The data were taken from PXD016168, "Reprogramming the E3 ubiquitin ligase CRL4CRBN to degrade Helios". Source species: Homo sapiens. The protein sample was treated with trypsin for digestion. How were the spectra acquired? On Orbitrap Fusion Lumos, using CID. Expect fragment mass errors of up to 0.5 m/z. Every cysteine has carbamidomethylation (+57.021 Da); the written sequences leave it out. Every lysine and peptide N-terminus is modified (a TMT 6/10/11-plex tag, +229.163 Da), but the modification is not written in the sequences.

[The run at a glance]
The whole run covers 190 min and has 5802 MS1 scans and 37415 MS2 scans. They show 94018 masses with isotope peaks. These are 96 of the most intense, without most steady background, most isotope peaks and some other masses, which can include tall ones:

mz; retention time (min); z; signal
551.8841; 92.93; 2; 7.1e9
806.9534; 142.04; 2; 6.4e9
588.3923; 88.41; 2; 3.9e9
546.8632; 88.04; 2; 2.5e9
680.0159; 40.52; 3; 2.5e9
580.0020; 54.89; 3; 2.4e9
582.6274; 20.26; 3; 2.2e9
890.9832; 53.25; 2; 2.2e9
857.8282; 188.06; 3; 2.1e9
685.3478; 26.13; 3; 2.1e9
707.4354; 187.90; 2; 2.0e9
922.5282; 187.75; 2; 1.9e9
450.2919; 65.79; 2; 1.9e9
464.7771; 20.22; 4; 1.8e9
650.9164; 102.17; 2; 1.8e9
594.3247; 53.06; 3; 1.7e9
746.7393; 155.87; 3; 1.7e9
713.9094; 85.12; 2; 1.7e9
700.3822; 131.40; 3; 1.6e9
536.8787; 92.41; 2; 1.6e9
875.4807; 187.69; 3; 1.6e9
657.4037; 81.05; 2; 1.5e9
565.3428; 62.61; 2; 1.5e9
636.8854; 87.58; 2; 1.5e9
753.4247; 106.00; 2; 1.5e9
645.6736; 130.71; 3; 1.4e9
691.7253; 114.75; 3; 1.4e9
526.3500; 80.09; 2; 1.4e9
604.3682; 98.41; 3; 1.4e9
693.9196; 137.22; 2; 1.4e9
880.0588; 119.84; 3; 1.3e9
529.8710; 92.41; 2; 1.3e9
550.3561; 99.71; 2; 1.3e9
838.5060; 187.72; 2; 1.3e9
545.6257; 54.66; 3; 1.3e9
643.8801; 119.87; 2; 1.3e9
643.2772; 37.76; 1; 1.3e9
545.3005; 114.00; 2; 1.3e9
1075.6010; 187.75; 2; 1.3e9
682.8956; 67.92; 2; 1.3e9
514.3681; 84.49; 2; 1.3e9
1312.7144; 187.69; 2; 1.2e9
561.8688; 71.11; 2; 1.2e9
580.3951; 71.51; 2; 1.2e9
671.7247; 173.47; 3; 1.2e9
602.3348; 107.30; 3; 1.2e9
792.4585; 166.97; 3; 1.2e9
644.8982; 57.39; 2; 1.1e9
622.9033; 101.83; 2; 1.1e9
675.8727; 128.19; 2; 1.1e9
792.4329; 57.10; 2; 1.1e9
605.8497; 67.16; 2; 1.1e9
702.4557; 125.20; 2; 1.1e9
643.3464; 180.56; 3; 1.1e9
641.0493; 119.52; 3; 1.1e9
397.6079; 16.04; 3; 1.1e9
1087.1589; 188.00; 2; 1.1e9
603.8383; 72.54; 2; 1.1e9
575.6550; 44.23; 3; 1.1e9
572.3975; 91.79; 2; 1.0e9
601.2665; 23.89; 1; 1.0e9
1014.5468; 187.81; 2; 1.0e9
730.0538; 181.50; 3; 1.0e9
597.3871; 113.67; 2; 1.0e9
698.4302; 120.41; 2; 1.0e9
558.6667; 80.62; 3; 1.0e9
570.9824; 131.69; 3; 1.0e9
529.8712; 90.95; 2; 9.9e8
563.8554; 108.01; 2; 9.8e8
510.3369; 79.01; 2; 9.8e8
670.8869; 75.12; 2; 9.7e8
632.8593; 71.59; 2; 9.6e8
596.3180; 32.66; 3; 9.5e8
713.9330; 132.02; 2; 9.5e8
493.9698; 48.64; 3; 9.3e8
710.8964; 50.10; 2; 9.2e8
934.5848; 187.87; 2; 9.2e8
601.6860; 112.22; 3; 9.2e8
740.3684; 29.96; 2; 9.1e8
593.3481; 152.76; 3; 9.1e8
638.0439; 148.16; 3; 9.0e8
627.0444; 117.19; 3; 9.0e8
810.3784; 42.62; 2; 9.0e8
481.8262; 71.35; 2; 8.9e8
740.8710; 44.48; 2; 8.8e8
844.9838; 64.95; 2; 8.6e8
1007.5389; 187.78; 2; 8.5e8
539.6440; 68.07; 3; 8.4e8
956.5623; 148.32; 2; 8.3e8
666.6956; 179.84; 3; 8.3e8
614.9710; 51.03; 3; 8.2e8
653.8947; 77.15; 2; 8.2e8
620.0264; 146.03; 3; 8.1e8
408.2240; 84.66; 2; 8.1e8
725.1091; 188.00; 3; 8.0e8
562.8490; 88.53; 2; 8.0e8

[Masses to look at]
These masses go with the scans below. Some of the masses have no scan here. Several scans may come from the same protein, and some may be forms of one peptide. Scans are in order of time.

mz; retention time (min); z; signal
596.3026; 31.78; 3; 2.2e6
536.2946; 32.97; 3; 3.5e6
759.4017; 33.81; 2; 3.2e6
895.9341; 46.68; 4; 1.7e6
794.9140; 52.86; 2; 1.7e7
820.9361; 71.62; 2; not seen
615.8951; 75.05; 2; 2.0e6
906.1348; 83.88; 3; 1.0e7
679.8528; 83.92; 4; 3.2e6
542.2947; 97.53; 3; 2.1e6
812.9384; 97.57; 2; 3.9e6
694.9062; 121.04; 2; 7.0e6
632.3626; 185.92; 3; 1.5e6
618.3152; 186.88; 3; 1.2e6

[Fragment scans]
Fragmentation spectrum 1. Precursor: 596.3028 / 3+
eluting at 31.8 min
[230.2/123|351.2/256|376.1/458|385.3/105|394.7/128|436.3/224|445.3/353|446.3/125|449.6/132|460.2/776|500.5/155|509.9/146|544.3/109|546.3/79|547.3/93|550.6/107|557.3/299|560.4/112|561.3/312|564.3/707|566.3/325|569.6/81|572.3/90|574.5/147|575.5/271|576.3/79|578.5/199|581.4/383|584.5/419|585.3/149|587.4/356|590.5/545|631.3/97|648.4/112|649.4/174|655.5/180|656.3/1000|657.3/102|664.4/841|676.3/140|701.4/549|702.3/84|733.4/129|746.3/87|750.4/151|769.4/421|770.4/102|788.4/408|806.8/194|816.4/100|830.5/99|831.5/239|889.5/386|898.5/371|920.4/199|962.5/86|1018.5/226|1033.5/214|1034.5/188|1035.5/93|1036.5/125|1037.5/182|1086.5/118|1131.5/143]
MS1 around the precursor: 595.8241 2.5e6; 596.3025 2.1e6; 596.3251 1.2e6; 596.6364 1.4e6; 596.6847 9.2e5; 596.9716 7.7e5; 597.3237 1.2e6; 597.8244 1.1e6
Ion assignments:
* 436.3 = y3
* 564.3 = y4
* 701.4 = y5
* 351.2 = y5++
* 788.4 = y6
* 394.7 = y6++
* 889.5 = y7
* 445.3 = y7++
* 1018.5 = y8
* 509.9 = y8++
* 1131.5 = y9
* 566.3 = y9++
* 664.4 = y11++
* 460.2 = b2
* 557.3 = b3
* 656.3 = b4
* 769.4 = b5
* 898.5 = b6
* 500.5 = b7++
* 1086.5 = b8
* 544.3 = b8++
* 676.3 = b10++
* 733.4 = b11++
* 806.8 = b12++
* 546.3 = y4-H2O
* 655.5 = y11-H2O++
* 590.5 = precursor-H2O+++
* 657.3 = b4 M+1
* 702.3 = y5 M+1
* 770.4 = b5 M+1
Leading candidate: DDPVLETSHQNFR (confidence 99%)

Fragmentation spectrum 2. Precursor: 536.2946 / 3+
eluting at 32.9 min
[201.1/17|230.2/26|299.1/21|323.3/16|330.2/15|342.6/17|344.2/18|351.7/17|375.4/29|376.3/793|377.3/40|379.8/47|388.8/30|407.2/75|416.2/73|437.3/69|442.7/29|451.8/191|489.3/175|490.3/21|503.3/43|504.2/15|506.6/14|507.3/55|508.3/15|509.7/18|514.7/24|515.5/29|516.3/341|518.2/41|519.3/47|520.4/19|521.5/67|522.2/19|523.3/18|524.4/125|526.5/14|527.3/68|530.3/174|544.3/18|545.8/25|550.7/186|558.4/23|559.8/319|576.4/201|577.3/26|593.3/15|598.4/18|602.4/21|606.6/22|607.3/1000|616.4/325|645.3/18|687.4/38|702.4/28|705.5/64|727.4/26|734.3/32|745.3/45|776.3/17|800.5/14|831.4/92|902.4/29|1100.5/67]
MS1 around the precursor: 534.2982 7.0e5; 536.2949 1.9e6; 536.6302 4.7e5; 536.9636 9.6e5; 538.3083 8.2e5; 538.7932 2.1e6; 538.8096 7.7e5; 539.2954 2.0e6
Ion assignments:
* 376.3 = y1
* 489.3 = y2
* 576.4 = y3
* 705.5 = y4
* 388.8 = y5++
* 416.2 = b2
* 544.3 = b4
* 702.4 = b6
* 831.4 = b7
* 902.4 = b8
* 451.8 = b8++
* 516.3 = b9++
* 559.8 = b10++
* 616.4 = b11++
* 558.4 = y3-H2O
* 687.4 = y4-H2O
* 407.2 = b7-H2O++
* 442.7 = b8-H2O++
* 507.3 = b9-H2O++
* 1100.5 = b10-H2O
* 550.7 = b10-H2O++
* 607.3 = b11-H2O++
* 530.3 = precursor-H2O+++
* 377.3 = y1 M+1
* 490.3 = y2 M+1
* 577.3 = y3 M+1
Leading candidate: DAGAGTEAESLK (confidence 99%)

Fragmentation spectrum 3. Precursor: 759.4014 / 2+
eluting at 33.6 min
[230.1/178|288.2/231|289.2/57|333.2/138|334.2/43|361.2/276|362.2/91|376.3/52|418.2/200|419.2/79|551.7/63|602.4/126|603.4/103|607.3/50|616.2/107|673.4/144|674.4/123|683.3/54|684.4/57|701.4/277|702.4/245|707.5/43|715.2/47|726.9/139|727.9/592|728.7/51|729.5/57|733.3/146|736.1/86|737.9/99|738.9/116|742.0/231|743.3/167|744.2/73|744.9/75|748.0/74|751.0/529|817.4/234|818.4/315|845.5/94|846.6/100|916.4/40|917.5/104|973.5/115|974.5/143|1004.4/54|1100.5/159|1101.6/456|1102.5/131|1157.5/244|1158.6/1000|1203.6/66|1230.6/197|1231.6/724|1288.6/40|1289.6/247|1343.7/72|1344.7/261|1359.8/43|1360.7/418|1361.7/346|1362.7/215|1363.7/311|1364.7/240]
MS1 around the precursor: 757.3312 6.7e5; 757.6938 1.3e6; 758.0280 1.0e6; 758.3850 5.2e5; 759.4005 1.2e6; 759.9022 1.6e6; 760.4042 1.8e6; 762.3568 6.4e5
Ion assignments:
* 288.2 = y2
* 673.4 = y5
* 817.4 = y7
* 916.4 = y8
* 1100.5 = y10
* 1157.5 = y11
* 361.2 = b1
* 418.2 = b2
* 602.4 = b4
* 701.4 = b5
* 845.5 = b7
* 973.5 = b8
* 1101.6 = b9
* 1230.6 = b10
* 1343.7 = b11
* 743.3 = y6-NH3
* 683.3 = b5-H2O
* 684.4 = b5-NH3
* 333.2 = a1
* 362.2 = b1 M+1
* 419.2 = b2 M+1
* 744.2 = y6-NH3 M+1
* 1102.5 = b9 M+1
Leading candidate: MGPSVGSQQELR (confidence 99%)

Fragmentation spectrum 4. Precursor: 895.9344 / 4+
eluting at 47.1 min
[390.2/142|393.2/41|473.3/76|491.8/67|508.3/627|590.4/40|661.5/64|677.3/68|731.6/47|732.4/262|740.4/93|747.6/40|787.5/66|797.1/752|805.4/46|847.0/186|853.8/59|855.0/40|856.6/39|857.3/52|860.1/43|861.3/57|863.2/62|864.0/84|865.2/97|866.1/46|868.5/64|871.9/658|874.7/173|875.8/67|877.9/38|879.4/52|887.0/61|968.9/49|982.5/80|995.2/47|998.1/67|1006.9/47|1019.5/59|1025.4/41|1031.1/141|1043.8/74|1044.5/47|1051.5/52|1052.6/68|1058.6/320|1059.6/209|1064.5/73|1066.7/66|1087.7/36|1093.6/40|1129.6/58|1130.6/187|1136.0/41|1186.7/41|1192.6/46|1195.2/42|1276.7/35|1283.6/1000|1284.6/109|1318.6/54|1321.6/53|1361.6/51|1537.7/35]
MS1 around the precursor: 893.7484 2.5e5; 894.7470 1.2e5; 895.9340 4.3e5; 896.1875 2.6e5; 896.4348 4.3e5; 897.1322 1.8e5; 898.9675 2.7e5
Ion assignments:
* 390.2 = y4
* 590.4 = y6
* 677.3 = y7
* 805.4 = y8
* 1192.6 = y12
* 1321.6 = y13
* 661.5 = y13++
* 995.2 = y21++
* 982.5 = b7
* 491.8 = b7++
* 740.4 = b13++
* 797.1 = b14++
* 1031.1 = b20++
* 1066.7 = b21++
* 1130.6 = b22++
Leading candidate: M(ox)HLGGQIPNGGTALPEGGGAAQENGSEQSTVSGAR (confidence 90%)

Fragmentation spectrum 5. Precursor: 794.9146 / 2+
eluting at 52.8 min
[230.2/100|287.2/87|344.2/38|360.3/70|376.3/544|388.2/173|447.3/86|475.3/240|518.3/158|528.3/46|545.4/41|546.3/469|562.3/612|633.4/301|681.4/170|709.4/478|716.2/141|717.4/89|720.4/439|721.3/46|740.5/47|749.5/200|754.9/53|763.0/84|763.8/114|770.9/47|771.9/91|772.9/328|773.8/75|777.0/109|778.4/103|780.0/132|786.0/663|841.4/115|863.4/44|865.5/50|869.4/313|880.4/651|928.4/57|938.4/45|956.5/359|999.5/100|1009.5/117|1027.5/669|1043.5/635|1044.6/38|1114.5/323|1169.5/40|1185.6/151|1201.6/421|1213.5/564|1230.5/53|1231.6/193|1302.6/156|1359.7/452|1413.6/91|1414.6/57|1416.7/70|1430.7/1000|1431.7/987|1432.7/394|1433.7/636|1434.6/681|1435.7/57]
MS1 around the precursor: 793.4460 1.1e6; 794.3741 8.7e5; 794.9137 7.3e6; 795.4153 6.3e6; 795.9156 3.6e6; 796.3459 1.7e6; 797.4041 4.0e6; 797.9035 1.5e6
Ion assignments:
* 376.3 = y1
* 562.3 = y2
* 633.4 = y3
* 720.4 = y4
* 880.4 = y5
* 1043.5 = y6
* 1114.5 = y7
* 1201.6 = y8
* 1302.6 = y9
* 287.2 = b1
* 388.2 = b2
* 475.3 = b3
* 546.3 = b4
* 709.4 = b5
* 869.4 = b6
* 956.5 = b7
* 1027.5 = b8
* 1213.5 = b9
* 545.4 = y2-NH3
* 863.4 = y5-NH3
* 528.3 = b4-H2O
* 938.4 = b7-H2O
* 1009.5 = b8-H2O
* 360.3 = a2
* 447.3 = a3
* 518.3 = a4
* 681.4 = a5
* 841.4 = a6
* 928.4 = a7
* 999.5 = a8
* 1185.6 = a9
* 786.0 = precursor-H2O++
* 721.3 = y4 M+1
* 1044.6 = y6 M+1
Leading candidate: GTSAYCSAWK (confidence 99%)

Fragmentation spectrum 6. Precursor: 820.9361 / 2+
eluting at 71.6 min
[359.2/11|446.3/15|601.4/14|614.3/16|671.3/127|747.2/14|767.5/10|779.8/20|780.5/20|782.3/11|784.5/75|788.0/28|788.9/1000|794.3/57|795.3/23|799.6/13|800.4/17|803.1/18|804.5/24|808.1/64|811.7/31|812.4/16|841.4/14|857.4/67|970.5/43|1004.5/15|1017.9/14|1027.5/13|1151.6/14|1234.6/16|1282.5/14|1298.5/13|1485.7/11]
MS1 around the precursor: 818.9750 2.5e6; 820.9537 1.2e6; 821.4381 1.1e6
Ion assignments:
* 794.3 = b5-NH3
* 795.3 = b5-NH3 M+1
Leading candidate: LM(ox)FSSVNSNLQR (confidence 90%)

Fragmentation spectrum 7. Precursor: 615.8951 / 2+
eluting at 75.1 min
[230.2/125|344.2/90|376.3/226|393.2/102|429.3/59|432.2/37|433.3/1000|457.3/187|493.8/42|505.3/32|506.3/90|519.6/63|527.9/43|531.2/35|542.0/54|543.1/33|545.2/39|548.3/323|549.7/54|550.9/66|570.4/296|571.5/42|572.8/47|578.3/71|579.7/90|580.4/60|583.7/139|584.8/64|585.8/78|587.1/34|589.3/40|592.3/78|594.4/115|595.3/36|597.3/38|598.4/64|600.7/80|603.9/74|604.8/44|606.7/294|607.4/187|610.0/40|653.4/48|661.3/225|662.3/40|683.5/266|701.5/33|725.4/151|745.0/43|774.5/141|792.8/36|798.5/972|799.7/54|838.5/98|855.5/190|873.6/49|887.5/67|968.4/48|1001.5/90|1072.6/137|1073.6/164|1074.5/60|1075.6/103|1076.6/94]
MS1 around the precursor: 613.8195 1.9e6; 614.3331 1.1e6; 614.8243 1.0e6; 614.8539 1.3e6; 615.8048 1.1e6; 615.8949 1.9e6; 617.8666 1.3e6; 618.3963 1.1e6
Ion assignments:
* 376.3 = y1
* 433.3 = y2
* 548.3 = y3
* 661.3 = y4
* 774.5 = y5
* 887.5 = y6
* 344.2 = b1
* 457.3 = b2
* 570.4 = b3
* 683.5 = b4
* 798.5 = b5
* 855.5 = b6
* 531.2 = y3-NH3
* 838.5 = b6-NH3
* 429.3 = a2
* 606.7 = precursor-H2O++
* 571.5 = b3 M+1
* 662.3 = y4 M+1
Leading candidate: NLLLN(deam)GK (confidence 50%); alternatively NIIIN(deam)GK (confidence 50%)

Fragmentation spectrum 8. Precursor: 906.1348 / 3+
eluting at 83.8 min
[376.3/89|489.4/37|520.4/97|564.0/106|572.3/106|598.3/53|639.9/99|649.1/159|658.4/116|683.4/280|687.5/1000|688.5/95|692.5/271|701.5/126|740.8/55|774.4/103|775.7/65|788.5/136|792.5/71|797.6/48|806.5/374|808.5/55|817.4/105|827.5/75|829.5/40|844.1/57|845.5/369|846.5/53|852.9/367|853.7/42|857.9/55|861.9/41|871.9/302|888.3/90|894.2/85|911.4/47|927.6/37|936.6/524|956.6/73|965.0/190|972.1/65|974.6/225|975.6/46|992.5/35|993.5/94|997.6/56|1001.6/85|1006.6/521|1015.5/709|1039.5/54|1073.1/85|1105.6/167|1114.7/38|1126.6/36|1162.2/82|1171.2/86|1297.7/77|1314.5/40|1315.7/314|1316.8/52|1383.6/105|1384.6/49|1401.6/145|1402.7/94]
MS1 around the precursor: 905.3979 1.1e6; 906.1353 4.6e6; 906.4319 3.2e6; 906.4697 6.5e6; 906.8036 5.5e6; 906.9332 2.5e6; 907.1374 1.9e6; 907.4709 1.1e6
Ion assignments:
* 376.3 = y1
* 489.4 = y2
* 687.5 = y4
* 788.5 = y5
* 845.5 = y6
* 974.6 = y7
* 1105.6 = y8
* 1315.7 = y10
* 972.1 = y16++
* 1073.1 = y18++
* 572.3 = b3
* 774.4 = b5
* 911.4 = b6
* 1039.5 = b7
* 520.4 = b7++
* 1126.6 = b8
* 564.0 = b8++
* 1314.5 = b10
* 1401.6 = b11
* 701.5 = b11++
* 806.5 = b13++
* 871.9 = b14++
* 936.6 = b15++
* 965.0 = b16++
* 1015.5 = b17++
* 1114.7 = b19++
* 1171.2 = b20++
* 827.5 = y6-H2O
* 692.5 = b11-H2O++
* 740.8 = b12-H2O++
* 927.6 = b15-H2O++
* 1006.6 = b17-H2O++
* 1162.2 = b20-H2O++
* 688.5 = y4 M+1
* 846.5 = y6 M+1
* 975.6 = y7 M+1
* 1316.8 = y10 M+1
Leading candidate: LNDSDHQSSTSPLMEGTPTIK (confidence 99%)

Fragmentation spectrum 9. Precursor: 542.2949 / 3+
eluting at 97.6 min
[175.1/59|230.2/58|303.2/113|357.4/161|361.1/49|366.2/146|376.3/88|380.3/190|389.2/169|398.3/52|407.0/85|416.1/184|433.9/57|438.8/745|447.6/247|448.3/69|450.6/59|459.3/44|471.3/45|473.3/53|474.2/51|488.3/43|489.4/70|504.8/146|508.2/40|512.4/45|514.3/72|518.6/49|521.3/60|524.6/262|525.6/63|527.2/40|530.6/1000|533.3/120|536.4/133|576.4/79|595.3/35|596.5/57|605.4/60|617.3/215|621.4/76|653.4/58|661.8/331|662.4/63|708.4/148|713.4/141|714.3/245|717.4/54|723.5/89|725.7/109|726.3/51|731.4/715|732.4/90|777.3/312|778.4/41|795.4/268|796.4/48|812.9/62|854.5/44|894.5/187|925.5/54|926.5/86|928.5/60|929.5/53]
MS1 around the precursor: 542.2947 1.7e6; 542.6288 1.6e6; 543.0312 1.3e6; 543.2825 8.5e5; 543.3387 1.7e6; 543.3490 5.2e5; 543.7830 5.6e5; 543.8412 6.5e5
Ion assignments:
* 175.1 = y1
* 303.2 = y2
* 617.3 = y5
* 731.4 = y6
* 366.2 = y6++
* 416.1 = y7++
* 459.3 = y8++
* 576.4 = y10++
* 621.4 = b3
* 708.4 = b4
* 795.4 = b5
* 894.5 = b6
* 447.6 = b6++
* 504.8 = b7++
* 605.4 = b9++
* 661.8 = b10++
* 725.7 = b11++
* 713.4 = y6-H2O
* 714.3 = y6-NH3
* 777.3 = b5-H2O
* 438.8 = b6-H2O++
* 536.4 = precursor-H2O+++
* 732.4 = y6 M+1
* 778.4 = b5-H2O M+1
* 796.4 = b5 M+1
Leading candidate: LMFSSVNSNLQR (confidence 99%)

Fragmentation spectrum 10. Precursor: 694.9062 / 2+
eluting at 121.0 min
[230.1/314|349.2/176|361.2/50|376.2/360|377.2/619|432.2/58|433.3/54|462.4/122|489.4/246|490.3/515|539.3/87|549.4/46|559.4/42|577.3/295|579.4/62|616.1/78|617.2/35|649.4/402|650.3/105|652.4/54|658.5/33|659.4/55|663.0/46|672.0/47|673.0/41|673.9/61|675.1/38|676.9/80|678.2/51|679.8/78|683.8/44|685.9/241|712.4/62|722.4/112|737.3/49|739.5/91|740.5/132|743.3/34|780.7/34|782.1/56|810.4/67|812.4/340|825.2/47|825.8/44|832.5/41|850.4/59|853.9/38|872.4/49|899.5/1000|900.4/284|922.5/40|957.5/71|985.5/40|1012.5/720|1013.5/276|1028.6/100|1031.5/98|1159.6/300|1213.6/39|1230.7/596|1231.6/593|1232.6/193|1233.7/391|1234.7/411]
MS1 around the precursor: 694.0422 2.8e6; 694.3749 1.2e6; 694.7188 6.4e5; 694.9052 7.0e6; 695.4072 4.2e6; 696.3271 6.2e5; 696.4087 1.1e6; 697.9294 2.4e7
Ion assignments:
* 376.2 = y1
* 489.4 = y2
* 649.4 = y3
* 812.4 = y4
* 899.5 = y5
* 1012.5 = y6
* 377.2 = b1
* 490.3 = b2
* 577.3 = b3
* 740.5 = b4
* 559.4 = b3-H2O
* 722.4 = b4-H2O
* 349.2 = a1
* 462.4 = a2
* 549.4 = a3
* 712.4 = a4
* 872.4 = a5
* 985.5 = a6
* 685.9 = precursor-H2O++
* 650.3 = y3 M+1
Leading candidate: FISYCLK (confidence 99%)

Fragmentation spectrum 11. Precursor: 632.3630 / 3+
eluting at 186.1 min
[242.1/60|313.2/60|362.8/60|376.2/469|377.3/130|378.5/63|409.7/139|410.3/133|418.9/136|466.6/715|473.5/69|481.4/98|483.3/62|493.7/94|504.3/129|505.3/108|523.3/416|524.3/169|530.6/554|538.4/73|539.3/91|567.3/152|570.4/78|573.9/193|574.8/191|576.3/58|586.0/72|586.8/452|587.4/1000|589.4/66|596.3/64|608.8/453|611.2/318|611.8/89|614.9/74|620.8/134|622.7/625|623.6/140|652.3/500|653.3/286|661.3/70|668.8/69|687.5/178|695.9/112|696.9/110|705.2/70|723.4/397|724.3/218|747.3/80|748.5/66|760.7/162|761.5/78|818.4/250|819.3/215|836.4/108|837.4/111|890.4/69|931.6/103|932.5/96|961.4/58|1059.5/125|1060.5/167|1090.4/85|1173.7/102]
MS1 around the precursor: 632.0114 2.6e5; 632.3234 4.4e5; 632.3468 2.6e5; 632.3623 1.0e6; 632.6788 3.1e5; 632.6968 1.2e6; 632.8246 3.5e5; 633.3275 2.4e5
Ion assignments:
* 376.2 = y1
* 523.3 = y2
* 652.3 = y3
* 723.4 = y4
* 836.4 = y5
* 418.9 = y5++
* 539.3 = y7++
* 695.9 = y10++
* 747.3 = b4
* 818.4 = b5
* 931.6 = b6
* 466.6 = b6++
* 1059.5 = b7
* 530.6 = b7++
* 586.8 = b8++
* 622.7 = b9++
* 1060.5 = y7-NH3
* 377.3 = y1 M+1
* 524.3 = y2 M+1
* 724.3 = y4 M+1
Leading candidate: QFELALQLAEM(ox)K (confidence 99%)

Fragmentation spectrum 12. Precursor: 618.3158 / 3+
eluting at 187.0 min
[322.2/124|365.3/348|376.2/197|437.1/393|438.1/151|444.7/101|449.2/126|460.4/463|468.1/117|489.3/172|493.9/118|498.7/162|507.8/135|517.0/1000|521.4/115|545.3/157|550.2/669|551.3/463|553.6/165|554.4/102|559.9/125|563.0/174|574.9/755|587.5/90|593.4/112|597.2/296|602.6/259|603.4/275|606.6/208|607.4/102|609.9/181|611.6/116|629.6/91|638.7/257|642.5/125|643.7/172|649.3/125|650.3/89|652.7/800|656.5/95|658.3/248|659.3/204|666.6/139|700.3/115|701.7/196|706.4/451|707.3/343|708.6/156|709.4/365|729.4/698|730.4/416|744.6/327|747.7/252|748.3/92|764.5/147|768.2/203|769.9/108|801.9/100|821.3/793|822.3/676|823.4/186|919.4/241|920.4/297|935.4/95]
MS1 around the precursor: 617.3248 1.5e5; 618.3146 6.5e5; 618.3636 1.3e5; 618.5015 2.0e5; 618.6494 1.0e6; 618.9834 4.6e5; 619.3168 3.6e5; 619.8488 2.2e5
Ion assignments: nothing assigned
Leading candidate: unidentified

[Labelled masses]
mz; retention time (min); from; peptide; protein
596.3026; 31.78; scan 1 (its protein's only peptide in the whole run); DDPVLETSHQNFR; ZNF202 (rests on one peptide)
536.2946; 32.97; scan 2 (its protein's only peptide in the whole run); DAGAGTEAESLK; ERICH5 (rests on one peptide)
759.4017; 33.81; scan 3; MGPSVGSQQELR; BUB1
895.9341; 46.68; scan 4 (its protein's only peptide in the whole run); M(ox)HLGGQIPNGGTALPEGGGAAQENGSEQSTVSGAR; SALL2 (rests on one peptide)
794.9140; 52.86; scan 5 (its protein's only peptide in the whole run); GTSAYCSAWK; ATG4A (rests on one peptide)
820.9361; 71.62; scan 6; LM(ox)FSSVNSNLQR; MARCHF5
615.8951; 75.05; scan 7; NLLLN(deam)GK (I or L uncertain); MTA1 (or a close relative)
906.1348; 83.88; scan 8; LNDSDHQSSTSPLMEGTPTIK; VPS39
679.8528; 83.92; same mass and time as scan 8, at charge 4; LNDSDHQSSTSPLMEGTPTIK; VPS39
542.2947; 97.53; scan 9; LMFSSVNSNLQR; MARCHF5
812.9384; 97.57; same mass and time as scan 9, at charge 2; LMFSSVNSNLQR; MARCHF5
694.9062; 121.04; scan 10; FISYCLK; BUB1
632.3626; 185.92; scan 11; QFELALQLAEM(ox)K; VPS39
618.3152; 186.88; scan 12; unknown; -

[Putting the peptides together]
- Scans 3 and 10: 2 peptides of Mitotic checkpoint serine/threonine-protein kinase BUB1 (BUB1, O43683). These scans cover residues 68-74 and 325-336 of its 1085 residues.
- Scans 8 and 11: 2 peptides of Vam6/Vps39-like protein (VPS39, Q96JC1). These scans cover residues 323-334 and 431-451 of its 886 residues.